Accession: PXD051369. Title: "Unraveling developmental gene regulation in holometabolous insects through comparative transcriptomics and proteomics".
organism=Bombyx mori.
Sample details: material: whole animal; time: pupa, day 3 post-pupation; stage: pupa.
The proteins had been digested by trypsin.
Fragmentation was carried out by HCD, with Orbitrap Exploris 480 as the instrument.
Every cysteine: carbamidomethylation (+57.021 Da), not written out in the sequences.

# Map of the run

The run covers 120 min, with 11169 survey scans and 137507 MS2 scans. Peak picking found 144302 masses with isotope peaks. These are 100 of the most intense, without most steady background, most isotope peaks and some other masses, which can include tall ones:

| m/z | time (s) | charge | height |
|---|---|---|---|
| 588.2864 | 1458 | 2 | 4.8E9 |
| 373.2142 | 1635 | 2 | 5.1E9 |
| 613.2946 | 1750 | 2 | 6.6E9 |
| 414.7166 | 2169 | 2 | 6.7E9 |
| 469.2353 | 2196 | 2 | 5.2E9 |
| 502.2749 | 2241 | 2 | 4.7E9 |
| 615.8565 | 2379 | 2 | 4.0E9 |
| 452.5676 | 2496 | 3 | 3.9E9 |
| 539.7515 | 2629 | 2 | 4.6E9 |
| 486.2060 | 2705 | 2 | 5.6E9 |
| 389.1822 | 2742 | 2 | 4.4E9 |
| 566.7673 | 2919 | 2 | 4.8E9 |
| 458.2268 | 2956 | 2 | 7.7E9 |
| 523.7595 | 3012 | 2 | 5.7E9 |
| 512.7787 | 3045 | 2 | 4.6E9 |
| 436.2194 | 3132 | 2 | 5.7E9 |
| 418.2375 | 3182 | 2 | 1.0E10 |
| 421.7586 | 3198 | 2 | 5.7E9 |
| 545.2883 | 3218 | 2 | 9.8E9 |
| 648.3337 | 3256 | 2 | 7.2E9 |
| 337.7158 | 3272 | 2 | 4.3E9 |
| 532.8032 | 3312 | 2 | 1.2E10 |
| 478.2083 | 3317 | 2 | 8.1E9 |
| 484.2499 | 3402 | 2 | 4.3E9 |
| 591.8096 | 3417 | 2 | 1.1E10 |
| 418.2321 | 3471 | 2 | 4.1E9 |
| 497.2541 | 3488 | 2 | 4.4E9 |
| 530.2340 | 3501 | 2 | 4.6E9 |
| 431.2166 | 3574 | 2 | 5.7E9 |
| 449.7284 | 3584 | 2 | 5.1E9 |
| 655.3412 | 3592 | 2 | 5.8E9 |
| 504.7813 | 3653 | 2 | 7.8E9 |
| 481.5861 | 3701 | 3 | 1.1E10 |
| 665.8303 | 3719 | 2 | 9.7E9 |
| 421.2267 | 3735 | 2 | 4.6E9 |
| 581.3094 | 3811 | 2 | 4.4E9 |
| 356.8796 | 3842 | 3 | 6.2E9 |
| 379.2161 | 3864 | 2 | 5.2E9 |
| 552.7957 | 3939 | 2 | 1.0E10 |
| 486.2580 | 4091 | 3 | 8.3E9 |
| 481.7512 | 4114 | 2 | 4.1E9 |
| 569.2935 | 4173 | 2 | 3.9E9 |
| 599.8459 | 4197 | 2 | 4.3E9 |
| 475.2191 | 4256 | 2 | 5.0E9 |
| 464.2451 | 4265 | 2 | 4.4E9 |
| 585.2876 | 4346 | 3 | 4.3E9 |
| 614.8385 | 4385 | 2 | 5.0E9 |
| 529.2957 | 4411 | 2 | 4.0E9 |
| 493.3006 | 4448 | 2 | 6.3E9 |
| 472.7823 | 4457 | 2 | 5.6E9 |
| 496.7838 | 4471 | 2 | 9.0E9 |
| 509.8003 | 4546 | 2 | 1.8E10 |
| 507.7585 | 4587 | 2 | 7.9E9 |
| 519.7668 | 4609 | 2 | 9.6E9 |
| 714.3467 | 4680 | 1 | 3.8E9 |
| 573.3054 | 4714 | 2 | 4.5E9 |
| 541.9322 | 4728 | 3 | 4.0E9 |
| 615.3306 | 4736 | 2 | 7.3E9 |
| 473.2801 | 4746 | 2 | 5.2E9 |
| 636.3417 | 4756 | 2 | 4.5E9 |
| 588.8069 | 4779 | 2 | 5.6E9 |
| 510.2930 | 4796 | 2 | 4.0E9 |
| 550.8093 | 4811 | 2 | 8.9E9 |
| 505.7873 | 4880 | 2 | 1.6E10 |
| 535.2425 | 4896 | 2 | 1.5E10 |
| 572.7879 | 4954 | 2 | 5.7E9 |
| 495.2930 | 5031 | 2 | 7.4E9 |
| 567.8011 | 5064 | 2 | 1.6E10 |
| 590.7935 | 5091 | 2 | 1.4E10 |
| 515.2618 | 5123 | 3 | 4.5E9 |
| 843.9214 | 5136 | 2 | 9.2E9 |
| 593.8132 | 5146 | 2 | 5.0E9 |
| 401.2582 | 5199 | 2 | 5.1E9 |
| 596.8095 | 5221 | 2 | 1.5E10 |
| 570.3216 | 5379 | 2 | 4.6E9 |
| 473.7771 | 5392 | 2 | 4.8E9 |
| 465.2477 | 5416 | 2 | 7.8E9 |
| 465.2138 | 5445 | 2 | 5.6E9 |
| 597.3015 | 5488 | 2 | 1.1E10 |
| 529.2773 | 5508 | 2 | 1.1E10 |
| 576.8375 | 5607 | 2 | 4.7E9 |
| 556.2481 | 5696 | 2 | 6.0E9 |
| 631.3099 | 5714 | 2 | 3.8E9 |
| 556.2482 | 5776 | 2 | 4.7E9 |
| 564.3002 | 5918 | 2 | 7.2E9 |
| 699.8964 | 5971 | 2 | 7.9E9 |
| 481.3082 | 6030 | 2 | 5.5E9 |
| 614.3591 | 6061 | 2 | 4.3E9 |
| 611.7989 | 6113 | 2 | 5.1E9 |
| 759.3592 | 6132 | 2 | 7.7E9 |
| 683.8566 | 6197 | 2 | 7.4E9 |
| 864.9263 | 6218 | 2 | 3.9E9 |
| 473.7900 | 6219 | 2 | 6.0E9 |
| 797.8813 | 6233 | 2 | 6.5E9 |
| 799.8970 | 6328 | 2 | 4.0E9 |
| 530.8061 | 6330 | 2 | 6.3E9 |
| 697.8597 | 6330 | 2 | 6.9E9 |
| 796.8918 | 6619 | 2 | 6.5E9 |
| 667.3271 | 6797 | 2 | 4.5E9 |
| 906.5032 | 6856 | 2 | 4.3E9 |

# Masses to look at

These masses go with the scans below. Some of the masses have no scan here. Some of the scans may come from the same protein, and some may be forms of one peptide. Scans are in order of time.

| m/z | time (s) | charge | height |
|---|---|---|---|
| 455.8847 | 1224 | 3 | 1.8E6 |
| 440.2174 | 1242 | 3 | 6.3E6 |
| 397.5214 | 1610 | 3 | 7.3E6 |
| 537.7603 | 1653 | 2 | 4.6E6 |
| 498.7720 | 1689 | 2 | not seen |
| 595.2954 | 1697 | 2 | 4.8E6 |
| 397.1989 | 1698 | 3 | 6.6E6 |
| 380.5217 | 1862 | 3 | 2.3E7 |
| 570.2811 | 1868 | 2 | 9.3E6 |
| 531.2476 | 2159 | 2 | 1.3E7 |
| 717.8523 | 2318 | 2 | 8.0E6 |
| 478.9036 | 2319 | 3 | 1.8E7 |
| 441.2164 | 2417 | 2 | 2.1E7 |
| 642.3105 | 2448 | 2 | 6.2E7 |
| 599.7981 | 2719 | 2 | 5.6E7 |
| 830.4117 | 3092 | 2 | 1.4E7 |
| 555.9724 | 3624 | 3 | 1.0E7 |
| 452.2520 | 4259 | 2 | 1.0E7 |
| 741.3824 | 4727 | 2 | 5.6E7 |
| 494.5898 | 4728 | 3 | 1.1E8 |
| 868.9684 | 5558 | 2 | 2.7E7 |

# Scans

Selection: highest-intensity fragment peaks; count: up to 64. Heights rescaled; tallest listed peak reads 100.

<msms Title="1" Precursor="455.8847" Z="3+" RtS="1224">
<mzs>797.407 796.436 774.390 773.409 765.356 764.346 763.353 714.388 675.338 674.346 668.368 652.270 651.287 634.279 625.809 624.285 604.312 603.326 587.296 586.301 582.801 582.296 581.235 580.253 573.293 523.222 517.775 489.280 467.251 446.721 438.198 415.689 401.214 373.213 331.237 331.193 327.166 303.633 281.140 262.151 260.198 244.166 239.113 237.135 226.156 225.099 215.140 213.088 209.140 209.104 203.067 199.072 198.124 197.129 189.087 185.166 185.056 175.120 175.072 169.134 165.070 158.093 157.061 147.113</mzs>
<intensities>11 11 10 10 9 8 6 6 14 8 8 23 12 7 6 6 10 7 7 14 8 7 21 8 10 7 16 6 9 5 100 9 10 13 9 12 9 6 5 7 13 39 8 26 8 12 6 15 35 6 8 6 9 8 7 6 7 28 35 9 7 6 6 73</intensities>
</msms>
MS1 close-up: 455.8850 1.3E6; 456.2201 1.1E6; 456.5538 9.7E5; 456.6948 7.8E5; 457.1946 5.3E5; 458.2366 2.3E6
Putative IDs:
- DSETHQSLHSPK [99%]
From: Uncharacterized protein (A0A8R2GBH3)
Fragment assignments: y1 (147.113), a2 (175.072), b2-H2O (185.056), b2 (203.067), y2-H2O (226.156), y2 (244.166), y3 (331.193), y8++ (467.251), y9++ (517.775), y10-H2O++ (573.293), y10++ (582.296), y10++ 13C (582.801), y11++ (625.809), y6 (668.368), y7 (796.436)

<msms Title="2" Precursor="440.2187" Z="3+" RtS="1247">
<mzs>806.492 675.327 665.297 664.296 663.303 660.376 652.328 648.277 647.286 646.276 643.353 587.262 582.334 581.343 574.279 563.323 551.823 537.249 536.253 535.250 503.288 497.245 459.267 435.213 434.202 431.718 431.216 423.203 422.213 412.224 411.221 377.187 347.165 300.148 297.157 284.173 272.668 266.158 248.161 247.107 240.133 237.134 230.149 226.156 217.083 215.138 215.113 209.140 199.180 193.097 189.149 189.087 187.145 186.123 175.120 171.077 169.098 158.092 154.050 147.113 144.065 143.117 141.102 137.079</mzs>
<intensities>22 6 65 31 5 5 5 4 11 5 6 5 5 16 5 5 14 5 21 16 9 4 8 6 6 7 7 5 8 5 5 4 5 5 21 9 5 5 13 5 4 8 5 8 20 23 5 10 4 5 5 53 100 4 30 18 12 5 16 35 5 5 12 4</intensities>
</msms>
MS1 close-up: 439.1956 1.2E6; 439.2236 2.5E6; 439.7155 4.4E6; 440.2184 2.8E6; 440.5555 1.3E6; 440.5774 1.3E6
Putative IDs:
- KQYSHTYYTK [90%]
From: Uncharacterized protein (A0A8R2GBH3)
Fragment assignments: y1 (147.113), y2-H2O (230.149), b2-NH3 (240.133), y2 (248.161), y3 (411.221), b8++ (536.253), y4 (574.279), y9-NH3++ (587.262), y5 (675.327)

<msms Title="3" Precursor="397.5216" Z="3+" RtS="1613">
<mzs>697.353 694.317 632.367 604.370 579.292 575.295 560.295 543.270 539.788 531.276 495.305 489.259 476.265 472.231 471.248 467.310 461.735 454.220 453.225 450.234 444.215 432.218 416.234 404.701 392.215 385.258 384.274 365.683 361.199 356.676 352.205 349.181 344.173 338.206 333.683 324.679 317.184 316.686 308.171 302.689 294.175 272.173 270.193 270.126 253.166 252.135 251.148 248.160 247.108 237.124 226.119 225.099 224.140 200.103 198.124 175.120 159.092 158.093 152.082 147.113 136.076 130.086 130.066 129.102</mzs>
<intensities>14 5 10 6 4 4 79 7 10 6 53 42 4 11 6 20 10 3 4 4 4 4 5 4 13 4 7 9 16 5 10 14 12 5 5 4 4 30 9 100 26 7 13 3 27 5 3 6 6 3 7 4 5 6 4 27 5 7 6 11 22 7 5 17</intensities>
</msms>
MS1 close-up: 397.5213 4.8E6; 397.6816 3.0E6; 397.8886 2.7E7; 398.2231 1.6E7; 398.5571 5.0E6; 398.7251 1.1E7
Putative IDs: no peptide assigned
A peptide near this m/z would explain some peaks: LRPQHAQWR, charge 3, m/z 397.89; its peaks: y1 (175.120), b2 (270.193), y2 (361.199), y3 (489.259), b4 (495.305), y4 (560.295), b5 (632.367), y5 (697.353)

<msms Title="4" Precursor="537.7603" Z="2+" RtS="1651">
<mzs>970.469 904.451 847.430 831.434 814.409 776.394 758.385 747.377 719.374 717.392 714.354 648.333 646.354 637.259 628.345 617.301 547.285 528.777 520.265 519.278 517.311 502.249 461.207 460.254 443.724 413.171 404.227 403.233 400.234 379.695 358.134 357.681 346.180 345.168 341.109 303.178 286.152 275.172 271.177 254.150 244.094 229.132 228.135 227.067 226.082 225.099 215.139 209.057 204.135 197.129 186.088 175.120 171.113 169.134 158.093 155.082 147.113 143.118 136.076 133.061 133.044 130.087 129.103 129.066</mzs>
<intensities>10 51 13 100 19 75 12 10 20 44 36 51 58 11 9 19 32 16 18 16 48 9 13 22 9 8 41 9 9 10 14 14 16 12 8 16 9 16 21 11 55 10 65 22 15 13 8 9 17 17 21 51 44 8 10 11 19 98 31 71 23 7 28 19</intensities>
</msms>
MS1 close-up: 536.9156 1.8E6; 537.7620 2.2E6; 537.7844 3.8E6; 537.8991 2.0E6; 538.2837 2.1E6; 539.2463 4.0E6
Putative IDs:
- DQNAEITQR [90%]
From: Uncharacterized protein (A0A8R2GBH3)
Fragment assignments: y1-NH3 (158.093), y1 (175.120), b2-H2O (226.082), b2-NH3 (227.067), b2 (244.094), y2-NH3 (286.152), y2 (303.178), b3-NH3 (341.109), b3 (358.134), y3 (404.227), y4 (517.311), y5-H2O (628.345), y5 (646.354), y6 (717.392), y7-NH3 (814.409), y7 (831.434)
Probable second peptide in the scan: GLGAGATSGGAAGK, charge 2, m/z 537.78; its peaks: y1 (147.113), b2 (171.113), y2 (204.135), b3 (228.135), y3 (275.172), y5 (403.233), y6 (460.254), y7 (547.285), y8 (648.333), y9 (719.374), y10 (776.394), y11 (847.430), y12 (904.451)

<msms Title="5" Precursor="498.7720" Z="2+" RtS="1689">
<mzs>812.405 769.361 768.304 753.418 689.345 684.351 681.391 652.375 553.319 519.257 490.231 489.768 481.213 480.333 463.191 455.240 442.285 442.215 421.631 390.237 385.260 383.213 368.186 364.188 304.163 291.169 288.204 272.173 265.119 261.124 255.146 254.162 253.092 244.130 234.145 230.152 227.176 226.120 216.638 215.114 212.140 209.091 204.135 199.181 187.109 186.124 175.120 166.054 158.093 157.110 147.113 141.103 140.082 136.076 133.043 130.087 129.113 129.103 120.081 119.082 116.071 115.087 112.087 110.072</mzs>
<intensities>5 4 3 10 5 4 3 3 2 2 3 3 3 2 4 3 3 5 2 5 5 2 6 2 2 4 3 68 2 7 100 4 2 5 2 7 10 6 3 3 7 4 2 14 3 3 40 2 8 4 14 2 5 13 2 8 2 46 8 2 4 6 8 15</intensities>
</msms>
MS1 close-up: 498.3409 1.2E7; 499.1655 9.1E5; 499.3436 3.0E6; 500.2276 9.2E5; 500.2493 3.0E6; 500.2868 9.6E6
Putative IDs:
- DKTYVVGSK [90%]
From: Uncharacterized protein (A0A8R2GBH3)
Fragment assignments: y1-H2O (129.103), y1-NH3 (130.087), immonium Y (136.076), y1 (147.113), y4-NH3++ (187.109), b2-H2O (226.120), y2 (234.145), b2 (244.130), y3 (291.169), b5++ (304.163), y4 (390.237), parent-H2O++ (489.768), b4-H2O (490.231), y6 (652.375), b6-NH3 (689.345), y7 (753.418)

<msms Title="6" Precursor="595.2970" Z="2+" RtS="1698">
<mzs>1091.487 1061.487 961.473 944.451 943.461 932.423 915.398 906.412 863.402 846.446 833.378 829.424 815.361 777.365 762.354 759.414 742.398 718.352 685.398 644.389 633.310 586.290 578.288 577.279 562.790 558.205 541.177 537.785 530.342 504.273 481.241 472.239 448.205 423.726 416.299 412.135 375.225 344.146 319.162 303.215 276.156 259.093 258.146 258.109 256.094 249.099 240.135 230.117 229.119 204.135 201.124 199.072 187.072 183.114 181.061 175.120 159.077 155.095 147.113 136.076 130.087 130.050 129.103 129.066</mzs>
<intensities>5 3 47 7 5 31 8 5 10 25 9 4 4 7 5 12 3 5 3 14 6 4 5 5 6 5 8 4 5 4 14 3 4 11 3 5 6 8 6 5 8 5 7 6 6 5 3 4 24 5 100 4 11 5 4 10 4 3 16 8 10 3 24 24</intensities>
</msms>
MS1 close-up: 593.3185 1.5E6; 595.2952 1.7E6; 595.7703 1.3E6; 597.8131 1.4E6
Putative IDs:
- DLDSDNNIRK [99%]
From: Uncharacterized protein (A0A8R2GBH3)
Fragment assignments: y1-H2O (129.103), y1-NH3 (130.087), y1 (147.113), a2 (201.124), b2 (229.119), y2 (303.215), b3 (344.146), y3 (416.299), y7++ (423.726), y8-H2O++ (472.239), y8++ (481.241), y4 (530.342), y9++ (537.785), parent-H2O++ (586.290), y5 (644.389), y6 (759.414), y7-NH3 (829.424), y7 (846.446), y8-H2O (943.461), y8-NH3 (944.451), y8 (961.473)

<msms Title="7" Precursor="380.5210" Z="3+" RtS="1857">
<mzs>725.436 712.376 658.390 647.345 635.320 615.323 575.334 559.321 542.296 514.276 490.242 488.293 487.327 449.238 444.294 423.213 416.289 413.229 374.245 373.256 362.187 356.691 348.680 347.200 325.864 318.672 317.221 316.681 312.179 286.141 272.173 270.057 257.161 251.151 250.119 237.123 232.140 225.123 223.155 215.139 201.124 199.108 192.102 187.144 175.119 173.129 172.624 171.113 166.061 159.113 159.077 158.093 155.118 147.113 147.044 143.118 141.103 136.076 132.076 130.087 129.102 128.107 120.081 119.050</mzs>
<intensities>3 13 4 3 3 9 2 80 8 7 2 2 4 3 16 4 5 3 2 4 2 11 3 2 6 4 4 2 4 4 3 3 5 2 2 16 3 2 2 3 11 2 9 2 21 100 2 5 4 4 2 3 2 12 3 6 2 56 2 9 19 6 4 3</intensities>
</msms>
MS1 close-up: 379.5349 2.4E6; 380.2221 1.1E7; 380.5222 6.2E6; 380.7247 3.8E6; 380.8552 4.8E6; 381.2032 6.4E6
Putative IDs:
- YTYPTTHTR [98%]
From: Uncharacterized protein (A0A8R2GBH3)
Fragment assignments: immonium Y (136.076), y1-NH3 (158.093), y1 (175.119), a2 (237.123), y6++ (356.691), y3 (413.229), y4 (514.276), y5 (615.323), y6 (712.376)

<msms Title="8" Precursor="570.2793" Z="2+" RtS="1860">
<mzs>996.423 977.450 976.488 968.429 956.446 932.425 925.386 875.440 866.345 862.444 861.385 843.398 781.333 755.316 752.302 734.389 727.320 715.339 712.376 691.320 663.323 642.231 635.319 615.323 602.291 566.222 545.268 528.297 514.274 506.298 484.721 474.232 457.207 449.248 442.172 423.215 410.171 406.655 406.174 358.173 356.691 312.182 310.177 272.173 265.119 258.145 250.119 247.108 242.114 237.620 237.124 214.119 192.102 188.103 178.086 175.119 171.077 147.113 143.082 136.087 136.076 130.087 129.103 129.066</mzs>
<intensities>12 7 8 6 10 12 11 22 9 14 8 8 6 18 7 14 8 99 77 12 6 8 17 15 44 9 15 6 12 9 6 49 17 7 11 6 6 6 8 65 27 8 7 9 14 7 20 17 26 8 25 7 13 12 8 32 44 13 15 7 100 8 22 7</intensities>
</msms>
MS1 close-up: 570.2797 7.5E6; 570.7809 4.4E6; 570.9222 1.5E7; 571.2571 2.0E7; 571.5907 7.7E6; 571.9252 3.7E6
Same neutral mass as scan 7, in a different charge state and at about the same time. Recurring here: that scan's y1, y4, y5, y6 and y6++.
Putative IDs:
- YTYPTTHTR [99%]
From: Uncharacterized protein (A0A8R2GBH3)
Fragment assignments: immonium Y (136.076), y1 (175.119), a2 (237.124), b2-H2O (247.108), b2 (265.119), y6++ (356.691), b3-H2O (410.171), y4 (514.274), y5 (615.323), y6 (712.376), y7 (875.440), y8 (976.488)

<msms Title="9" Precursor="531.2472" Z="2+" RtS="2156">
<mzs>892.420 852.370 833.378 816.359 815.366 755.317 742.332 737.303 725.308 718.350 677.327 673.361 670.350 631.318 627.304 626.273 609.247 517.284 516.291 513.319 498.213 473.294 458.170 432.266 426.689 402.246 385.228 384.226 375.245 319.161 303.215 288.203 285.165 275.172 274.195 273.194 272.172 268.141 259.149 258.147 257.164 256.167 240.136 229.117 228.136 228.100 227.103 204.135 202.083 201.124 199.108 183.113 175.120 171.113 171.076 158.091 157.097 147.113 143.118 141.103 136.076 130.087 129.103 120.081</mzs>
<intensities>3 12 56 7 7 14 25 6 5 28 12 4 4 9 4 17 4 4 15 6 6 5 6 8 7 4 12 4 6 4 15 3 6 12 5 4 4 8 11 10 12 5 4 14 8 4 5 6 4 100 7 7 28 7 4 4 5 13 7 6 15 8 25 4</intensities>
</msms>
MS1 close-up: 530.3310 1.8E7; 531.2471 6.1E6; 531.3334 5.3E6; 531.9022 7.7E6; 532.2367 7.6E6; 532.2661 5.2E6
Against scan 6, this peptide measures about 128.10 Da lighter. Recurring here: that scan's b2. Shifted by that mass: scan 6's y2 to 175.120 (y1 here), y3 to 288.203 (y2 here), y4 to 402.246 (y3 here), y5 to 516.291 (y4 here), y6 to 631.318 (y5 here).
Putative IDs:
- DLDSDNNIR [99%]
From: Uncharacterized protein (A0A8R2GBH3)
Fragment assignments: y1-NH3 (158.091), y1 (175.120), a2 (201.124), internal-NI (228.136), b2 (229.117), y2 (288.203), y3 (402.246), y4 (516.291), y5 (631.318), y6 (718.350), y7-H2O (815.366), y7 (833.378)
Probable second peptide in the scan: QRPGMGDPEQCYR, charge 3, m/z 531.90; its peaks: y3 (498.213), y4 (626.273), b6 (627.304), b7 (742.332), y5 (755.317), y6 (852.370)

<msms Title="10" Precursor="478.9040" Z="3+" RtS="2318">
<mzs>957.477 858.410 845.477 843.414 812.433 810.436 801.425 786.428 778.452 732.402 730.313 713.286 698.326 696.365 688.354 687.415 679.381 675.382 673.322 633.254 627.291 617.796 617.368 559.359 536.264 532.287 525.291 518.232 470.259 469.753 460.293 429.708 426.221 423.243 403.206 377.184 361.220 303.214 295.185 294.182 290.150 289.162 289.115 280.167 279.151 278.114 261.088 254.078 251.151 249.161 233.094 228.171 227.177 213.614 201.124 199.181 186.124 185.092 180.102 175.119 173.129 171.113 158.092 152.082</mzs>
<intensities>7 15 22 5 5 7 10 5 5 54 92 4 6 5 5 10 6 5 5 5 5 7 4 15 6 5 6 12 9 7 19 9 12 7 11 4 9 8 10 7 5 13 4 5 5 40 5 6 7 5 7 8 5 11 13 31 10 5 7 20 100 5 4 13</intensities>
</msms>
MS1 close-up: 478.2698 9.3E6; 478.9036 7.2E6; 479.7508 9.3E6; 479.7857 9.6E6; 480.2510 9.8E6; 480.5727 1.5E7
Putative IDs:
- SLYNVKPDDNNR [99%]
From: Uncharacterized protein (A0A8R2GBH3)
Fragment assignments: y1-NH3 (158.092), a2 (173.129), y1 (175.119), b2 (201.124), internal-VK (228.171), internal-YN (278.114), y2 (289.162), internal-YNV (377.184), y3 (403.206), y7++ (429.708), y4 (518.232), y9++ (536.264), y10++ (617.796), y5 (633.254), y6-NH3 (713.286), y6 (730.313), y7 (858.410), y8 (957.477)

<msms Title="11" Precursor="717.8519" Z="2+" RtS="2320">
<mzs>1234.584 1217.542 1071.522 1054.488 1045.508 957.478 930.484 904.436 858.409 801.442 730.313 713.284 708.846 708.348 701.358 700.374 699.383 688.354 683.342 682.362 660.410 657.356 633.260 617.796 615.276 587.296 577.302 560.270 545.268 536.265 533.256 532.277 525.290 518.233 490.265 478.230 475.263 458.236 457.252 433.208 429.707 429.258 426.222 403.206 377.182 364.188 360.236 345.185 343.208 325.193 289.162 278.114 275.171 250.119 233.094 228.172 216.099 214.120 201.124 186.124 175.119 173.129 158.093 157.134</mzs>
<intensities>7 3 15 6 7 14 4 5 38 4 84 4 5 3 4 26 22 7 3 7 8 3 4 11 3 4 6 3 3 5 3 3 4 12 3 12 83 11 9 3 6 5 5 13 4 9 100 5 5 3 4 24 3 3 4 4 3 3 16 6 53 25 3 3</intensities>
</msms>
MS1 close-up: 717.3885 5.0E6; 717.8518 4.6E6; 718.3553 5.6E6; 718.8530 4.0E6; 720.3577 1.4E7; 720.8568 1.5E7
Same neutral mass as scan 10, at another charge and at about the same time. Shared peaks include scan 10's y4, y5, y6, y7, y7++, y8, y9++ and y10++.
Putative IDs:
- SLYNVKPDDNNR [99%]
From: Uncharacterized protein (A0A8R2GBH3)
Fragment assignments: y1-NH3 (158.093), a2 (173.129), y1 (175.119), internal-NV-CO (186.124), b2 (201.124), internal-NV (214.120), internal-VK (228.172), internal-YN-CO (250.119), internal-YN (278.114), y2 (289.162), b3 (364.188), internal-YNV (377.182), y3 (403.206), y7++ (429.707), b4 (478.230), internal-LYNV (490.265), y4 (518.233), y9++ (536.265), b5-NH3 (560.270), b5 (577.302), y10++ (617.796), y5 (633.260), parent-H2O++ (708.846), y6-NH3 (713.284), y6 (730.313), y7 (858.409), y8 (957.478), y9-NH3 (1054.488), y9 (1071.522), y10 (1234.584)

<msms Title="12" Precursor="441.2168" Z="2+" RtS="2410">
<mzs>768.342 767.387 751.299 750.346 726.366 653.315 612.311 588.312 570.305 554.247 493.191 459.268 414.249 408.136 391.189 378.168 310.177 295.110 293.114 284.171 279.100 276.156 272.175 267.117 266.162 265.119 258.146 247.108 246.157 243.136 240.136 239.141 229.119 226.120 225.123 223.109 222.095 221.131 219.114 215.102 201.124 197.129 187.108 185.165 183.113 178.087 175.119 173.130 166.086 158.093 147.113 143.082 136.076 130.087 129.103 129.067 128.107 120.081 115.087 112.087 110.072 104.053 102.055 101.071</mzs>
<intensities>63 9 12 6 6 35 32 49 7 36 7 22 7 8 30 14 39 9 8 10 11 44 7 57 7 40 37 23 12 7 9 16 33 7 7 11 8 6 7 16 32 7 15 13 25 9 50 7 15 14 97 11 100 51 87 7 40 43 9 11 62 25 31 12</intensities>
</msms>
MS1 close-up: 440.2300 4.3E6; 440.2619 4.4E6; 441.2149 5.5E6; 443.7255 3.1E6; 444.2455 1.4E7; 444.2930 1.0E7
Putative IDs:
- IDVYDEK [95%]
From: Uncharacterized protein (A0A8R2GBH3)
Fragment assignments: immonium E (102.055), y1-H2O (129.103), y1-NH3 (130.087), immonium Y (136.076), y1 (147.113), a2 (201.124), b2 (229.119), y2-H2O (258.146), y2 (276.156), b3-H2O (310.177), internal-DVY (378.168), internal-DVYD (493.191), y4 (554.247), y5 (653.315), y6 (768.342)

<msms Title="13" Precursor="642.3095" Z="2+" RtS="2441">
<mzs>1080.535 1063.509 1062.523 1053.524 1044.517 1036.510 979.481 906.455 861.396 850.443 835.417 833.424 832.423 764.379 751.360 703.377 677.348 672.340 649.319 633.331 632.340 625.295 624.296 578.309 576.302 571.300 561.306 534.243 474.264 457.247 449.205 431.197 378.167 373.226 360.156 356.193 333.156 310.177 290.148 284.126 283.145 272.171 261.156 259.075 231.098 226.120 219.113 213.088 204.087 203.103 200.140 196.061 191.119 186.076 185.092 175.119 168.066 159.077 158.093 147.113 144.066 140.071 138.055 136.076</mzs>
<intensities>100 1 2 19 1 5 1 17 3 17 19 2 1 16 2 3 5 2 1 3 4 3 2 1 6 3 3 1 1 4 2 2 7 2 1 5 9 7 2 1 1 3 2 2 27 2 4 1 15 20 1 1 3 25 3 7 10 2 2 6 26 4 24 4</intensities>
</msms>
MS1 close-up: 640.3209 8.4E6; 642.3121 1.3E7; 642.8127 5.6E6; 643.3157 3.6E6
Putative IDs:
- TEFAASTPTR with O-linked sugar of composition HexNAc1 (+203.079 Da); the site is not settled [90%]
From: Uncharacterized protein (A0A8R2GBH3)
Fragment assignments: ox HexNAc fragment (138.055), ox HexNAc fragment (144.066), y1-NH3 (158.093), internal-AS (159.077), ox HexNAc-2H2O (168.066), y1 (175.119), ox HexNAc-H2O (186.076), internal-FA-CO (191.119), a2 (203.103), ox HexNAc (204.087), b2-H2O (213.088), internal-FA (219.113), b2 (231.098), internal-FAA (290.148), y3-NH3 (356.193), b3-H2O (360.156), y3 (373.226), b3 (378.167), b4-H2O (431.197), b4 (449.205), y4-NH3 (457.247), y4 (474.264), y5 (561.306), y6 (632.340), y7 (703.377), y8-H2O (832.423), y8-NH3 (833.424), y8 (850.443), y9 (979.481), Y0 (1080.535)

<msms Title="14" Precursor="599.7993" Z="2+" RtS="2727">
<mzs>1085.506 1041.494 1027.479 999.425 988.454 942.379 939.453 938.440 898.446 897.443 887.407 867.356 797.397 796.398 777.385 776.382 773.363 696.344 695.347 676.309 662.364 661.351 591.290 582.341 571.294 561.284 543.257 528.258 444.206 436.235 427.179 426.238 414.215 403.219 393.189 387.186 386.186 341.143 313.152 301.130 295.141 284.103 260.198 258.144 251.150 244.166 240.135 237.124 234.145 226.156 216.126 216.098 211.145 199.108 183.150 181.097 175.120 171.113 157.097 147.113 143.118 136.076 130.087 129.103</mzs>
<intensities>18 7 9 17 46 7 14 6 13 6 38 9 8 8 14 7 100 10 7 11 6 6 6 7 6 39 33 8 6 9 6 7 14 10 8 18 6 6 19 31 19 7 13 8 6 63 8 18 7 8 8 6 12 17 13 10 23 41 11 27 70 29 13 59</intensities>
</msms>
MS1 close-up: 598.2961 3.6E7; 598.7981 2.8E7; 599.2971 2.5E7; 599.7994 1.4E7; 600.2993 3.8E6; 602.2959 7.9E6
Putative IDs:
- IPTNPDGTPMR [99%]
From: Uncharacterized protein (A0A8R2GBH3)
Fragment assignments: y1 (175.120), a2 (183.150), b2 (211.145), internal-PTN-H2O (295.141), internal-PTN (313.152), y3-NH3 (386.186), y7++ (387.186), b4 (426.238), y8++ (444.206), y10++ (543.257), y5 (561.284), parent-NH3++ (591.290), y6 (676.309), y7 (773.363), y8 (887.407), y9 (988.454), y10 (1085.506)

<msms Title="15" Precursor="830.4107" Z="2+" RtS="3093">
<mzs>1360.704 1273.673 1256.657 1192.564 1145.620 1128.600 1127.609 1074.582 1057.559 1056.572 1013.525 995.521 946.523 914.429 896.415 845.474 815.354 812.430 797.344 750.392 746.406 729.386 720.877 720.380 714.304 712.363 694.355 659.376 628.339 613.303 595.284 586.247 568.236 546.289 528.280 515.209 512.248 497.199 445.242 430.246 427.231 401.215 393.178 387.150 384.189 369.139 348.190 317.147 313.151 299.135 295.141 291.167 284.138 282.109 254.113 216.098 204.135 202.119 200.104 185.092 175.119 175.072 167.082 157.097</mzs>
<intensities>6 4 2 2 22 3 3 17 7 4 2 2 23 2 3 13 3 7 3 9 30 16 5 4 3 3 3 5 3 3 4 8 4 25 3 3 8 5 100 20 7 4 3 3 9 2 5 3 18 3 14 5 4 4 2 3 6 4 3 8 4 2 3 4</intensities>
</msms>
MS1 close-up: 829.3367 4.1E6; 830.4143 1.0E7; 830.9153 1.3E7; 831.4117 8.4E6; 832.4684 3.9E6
Putative IDs:
- DSPSQAQTVSLTPGSGK [99%]
From: Uncharacterized protein (A0A8R2GBH3)
Fragment assignments: internal-SP-CO (157.097), internal-SP-H2O (167.082), a2 (175.072), internal-SP (185.092), internal-QA (200.104), y2 (204.135), internal-SQ (216.098), b3-H2O (282.109), y3 (291.167), internal-PSQ-H2O (295.141), internal-PGSG (299.135), internal-PSQ (313.151), y4 (348.190), b4-H2O (369.139), internal-PSQA (384.189), b4 (387.150), y5-H2O (427.231), y5 (445.242), b5-H2O (497.199), internal-PSQAQ (512.248), b5 (515.209), y6-H2O (528.280), y6 (546.289), b6-H2O (568.236), b6 (586.247), y13-H2O++ (628.339), y7 (659.376), b7 (714.304), y15-H2O++ (720.380), y15-NH3++ (720.877), y15++ (729.386), y8 (746.406), b8-H2O (797.344), b8 (815.354), y9 (845.474), b9-H2O (896.415), b9 (914.429), y10 (946.523), y11-H2O (1056.572), y11-NH3 (1057.559), y11 (1074.582), y12-H2O (1127.609), y12-NH3 (1128.600), y12 (1145.620), y13-NH3 (1256.657), y13 (1273.673), y14 (1360.704)

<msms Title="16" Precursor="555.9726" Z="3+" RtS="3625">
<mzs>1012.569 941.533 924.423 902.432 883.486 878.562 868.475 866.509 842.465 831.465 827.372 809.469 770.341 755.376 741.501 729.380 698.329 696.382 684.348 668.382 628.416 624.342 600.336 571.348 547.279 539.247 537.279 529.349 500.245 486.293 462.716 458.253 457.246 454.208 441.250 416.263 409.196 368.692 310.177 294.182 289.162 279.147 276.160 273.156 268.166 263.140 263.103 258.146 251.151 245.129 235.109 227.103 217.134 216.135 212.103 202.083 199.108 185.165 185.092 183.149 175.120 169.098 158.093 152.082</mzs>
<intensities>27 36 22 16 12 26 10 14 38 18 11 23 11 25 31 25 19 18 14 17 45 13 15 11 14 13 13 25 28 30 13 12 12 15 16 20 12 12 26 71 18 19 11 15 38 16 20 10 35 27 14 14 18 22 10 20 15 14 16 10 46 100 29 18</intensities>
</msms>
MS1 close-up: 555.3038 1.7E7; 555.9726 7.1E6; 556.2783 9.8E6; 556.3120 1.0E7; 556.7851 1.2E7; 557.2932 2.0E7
Putative IDs:
- QTTGGNTQHIVLGALR [90%]
From: Uncharacterized protein (A0A8R2GBH3)
Fragment assignments: y1-NH3 (158.093), y1 (175.120), b2-H2O (212.103), y4 (416.263), b9-H2O++ (454.208), y5 (529.349), y6 (628.416), y13++ (668.382), y7 (741.501), b8-H2O (770.341), y8 (878.562)

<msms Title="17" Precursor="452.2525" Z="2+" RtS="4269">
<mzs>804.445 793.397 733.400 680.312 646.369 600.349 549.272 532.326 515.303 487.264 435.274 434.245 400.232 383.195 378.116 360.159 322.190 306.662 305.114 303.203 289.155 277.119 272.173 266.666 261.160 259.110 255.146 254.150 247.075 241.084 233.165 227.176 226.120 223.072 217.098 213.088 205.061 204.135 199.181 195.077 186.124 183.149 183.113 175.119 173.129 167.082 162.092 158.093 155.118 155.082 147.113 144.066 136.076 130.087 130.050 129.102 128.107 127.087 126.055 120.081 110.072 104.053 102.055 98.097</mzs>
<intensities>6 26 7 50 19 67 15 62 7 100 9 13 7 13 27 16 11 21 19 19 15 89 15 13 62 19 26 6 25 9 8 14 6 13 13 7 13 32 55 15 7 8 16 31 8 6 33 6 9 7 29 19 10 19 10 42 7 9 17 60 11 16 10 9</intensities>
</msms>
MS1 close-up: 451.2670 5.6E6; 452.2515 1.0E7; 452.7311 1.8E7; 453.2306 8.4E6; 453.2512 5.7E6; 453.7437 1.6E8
Putative IDs: none found

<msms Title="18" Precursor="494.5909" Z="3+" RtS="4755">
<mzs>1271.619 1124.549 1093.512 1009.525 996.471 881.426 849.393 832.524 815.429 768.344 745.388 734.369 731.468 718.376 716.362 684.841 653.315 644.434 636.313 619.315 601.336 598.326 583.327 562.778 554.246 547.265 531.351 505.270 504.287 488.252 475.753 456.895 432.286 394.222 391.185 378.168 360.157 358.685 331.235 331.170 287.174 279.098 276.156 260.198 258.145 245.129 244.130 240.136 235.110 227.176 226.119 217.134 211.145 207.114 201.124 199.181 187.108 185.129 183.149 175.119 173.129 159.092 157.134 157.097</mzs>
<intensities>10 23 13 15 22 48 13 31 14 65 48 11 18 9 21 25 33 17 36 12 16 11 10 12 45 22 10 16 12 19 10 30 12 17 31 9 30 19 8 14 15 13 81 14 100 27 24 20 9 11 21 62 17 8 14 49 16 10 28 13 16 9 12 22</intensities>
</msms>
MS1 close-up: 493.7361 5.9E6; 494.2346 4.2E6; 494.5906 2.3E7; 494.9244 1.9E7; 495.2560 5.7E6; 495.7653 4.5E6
Against scan 12, this peptide measures about 600.33 Da heavier. Recurring here: scan 12's y2, y4, y5 and y6.
Putative IDs:
- LPFDKIDVYDEK [99%]
From: Uncharacterized protein (A0A8R2GBH3)
Fragment assignments: a2 (183.149), b2 (211.145), internal-PF-CO (217.134), internal-DK (244.130), internal-PF (245.129), y2-H2O (258.145), y2 (276.156), internal-YD (279.098), internal-PFD (360.157), internal-DVY (378.168), y3 (391.185), y11+++ (456.895), internal-PFDK (488.252), y8++ (505.270), y4 (554.246), y9++ (562.778), b5-H2O (583.327), b5 (601.336), y10++ (636.313), y5 (653.315), y11++ (684.841), internal-PFDKID (716.362), y6 (768.344), y7 (881.426), y8 (1009.525), y9 (1124.549), y10 (1271.619)

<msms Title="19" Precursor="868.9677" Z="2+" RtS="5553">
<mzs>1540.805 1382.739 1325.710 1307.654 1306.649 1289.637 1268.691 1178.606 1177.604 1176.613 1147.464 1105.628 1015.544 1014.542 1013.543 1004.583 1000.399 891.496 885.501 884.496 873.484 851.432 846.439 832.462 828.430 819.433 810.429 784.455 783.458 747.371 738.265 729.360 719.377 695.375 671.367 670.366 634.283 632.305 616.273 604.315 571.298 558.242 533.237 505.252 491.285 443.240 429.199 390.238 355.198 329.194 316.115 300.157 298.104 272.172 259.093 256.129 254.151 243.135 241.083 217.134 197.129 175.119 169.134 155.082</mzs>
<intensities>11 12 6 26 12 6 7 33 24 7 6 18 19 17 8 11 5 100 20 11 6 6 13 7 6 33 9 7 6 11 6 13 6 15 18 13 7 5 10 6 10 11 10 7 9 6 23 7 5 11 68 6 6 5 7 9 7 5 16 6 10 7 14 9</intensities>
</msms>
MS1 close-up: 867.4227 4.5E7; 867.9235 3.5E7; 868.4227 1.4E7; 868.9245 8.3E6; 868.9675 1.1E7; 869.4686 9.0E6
Putative IDs:
- VPGTGGYTIPVGFTGSVK [99%]
From: Uncharacterized protein (A0A8R2GBH3)
Fragment assignments: a2 (169.134), b2 (197.129), b3 (254.151), internal-PGT (256.129), b4 (355.198), y4 (390.238), y5 (491.285), internal-PGTGGY (533.237), a7 (604.315), b7 (632.305), y7 (695.375), y17-H2O++ (810.429), y17++ (819.433), b9-H2O (828.430), b9 (846.439), y9-H2O (873.484), y9 (891.496), y10 (1004.583), y11 (1105.628), y12 (1268.691), y13 (1325.710), y14 (1382.739), y16 (1540.805)

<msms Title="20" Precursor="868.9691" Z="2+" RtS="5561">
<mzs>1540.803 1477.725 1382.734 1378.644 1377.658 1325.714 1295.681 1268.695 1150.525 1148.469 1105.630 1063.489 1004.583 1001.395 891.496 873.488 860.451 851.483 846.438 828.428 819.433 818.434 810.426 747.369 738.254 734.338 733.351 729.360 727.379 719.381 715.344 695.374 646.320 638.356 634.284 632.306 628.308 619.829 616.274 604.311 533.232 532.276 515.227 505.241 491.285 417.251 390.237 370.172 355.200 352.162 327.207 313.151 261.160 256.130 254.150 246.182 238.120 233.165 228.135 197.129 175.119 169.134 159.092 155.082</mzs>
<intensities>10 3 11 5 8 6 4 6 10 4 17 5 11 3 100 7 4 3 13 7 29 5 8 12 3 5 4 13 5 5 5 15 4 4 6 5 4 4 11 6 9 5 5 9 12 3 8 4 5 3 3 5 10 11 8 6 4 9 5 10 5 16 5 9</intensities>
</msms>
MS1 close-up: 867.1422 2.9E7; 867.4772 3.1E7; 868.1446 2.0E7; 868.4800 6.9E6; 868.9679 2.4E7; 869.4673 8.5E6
The same precursor as scan 19 and at about the same time. The peaks in common include that scan's y9, y10, y11, y12, y13, y14, y16 and y17++.
Putative IDs:
- VPGTGGYTIPVGFTGSVK [99%]
From: Uncharacterized protein (A0A8R2GBH3)
Fragment assignments: internal-PG (155.082), a2 (169.134), b2 (197.129), internal-PGT-H2O (238.120), y2 (246.182), b3 (254.150), internal-PGT (256.130), internal-PGTG (313.151), b4 (355.200), internal-PGTGG (370.172), y4 (390.237), y5 (491.285), a7 (604.311), b7 (632.306), y6 (638.356), y7 (695.374), b8-H2O (715.344), b8 (733.351), y17-H2O++ (810.426), y17++ (819.433), b9-H2O (828.428), b9 (846.438), parent-NH3++ (860.451), y9-H2O (873.488), y9 (891.496), y10 (1004.583), y11 (1105.630), y12 (1268.695), y13 (1325.714), y14 (1382.734), y16 (1540.803)

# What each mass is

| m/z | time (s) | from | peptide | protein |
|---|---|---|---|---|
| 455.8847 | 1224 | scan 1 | DSETHQSLHSPK | Uncharacterized protein (A0A8R2GBH3) |
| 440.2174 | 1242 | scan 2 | KQYSHTYYTK | Uncharacterized protein (A0A8R2GBH3) |
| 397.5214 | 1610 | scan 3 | not assigned | - |
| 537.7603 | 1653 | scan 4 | DQNAEITQR | Uncharacterized protein (A0A8R2GBH3) |
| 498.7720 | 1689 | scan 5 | DKTYVVGSK | Uncharacterized protein (A0A8R2GBH3) |
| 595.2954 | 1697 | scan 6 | DLDSDNNIRK | Uncharacterized protein (A0A8R2GBH3) |
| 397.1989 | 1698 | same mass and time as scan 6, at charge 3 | DLDSDNNIRK | Uncharacterized protein (A0A8R2GBH3) |
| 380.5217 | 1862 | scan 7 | YTYPTTHTR | Uncharacterized protein (A0A8R2GBH3) |
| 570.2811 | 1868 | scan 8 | YTYPTTHTR | Uncharacterized protein (A0A8R2GBH3) |
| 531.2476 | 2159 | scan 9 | DLDSDNNIR | Uncharacterized protein (A0A8R2GBH3) |
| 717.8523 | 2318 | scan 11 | SLYNVKPDDNNR | Uncharacterized protein (A0A8R2GBH3) |
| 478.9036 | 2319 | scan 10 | SLYNVKPDDNNR | Uncharacterized protein (A0A8R2GBH3) |
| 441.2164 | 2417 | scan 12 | IDVYDEK | Uncharacterized protein (A0A8R2GBH3) |
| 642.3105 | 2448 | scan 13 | TEFAASTPTR plus O-linked sugar of composition HexNAc1 (+203.079 Da), site not determined | Uncharacterized protein (A0A8R2GBH3) |
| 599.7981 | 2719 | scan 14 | IPTNPDGTPMR | Uncharacterized protein (A0A8R2GBH3) |
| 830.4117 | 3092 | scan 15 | DSPSQAQTVSLTPGSGK | Uncharacterized protein (A0A8R2GBH3) |
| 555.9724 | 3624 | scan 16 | QTTGGNTQHIVLGALR | Uncharacterized protein (A0A8R2GBH3) |
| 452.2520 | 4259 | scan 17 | not assigned | - |
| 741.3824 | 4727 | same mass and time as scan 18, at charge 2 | LPFDKIDVYDEK | Uncharacterized protein (A0A8R2GBH3) |
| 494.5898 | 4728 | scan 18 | LPFDKIDVYDEK | Uncharacterized protein (A0A8R2GBH3) |
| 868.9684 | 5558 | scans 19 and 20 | VPGTGGYTIPVGFTGSVK | Uncharacterized protein (A0A8R2GBH3) |

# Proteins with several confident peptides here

- Scans 1, 2, 4, 5, 6, 7, 8, 9, 10, 11, 12, 13, 14, 15, 16, 18, 19 and 20: 15 peptides of Uncharacterized protein (A0A8R2GBH3). These scans cover residues 1341-1352, 1423-1432, 1497-1508, 1516-1540, 1557-1574, 1580-1605, 1608-1616, 1625-1636, 1647-1665 and 1693-1703 of its 1704 residues.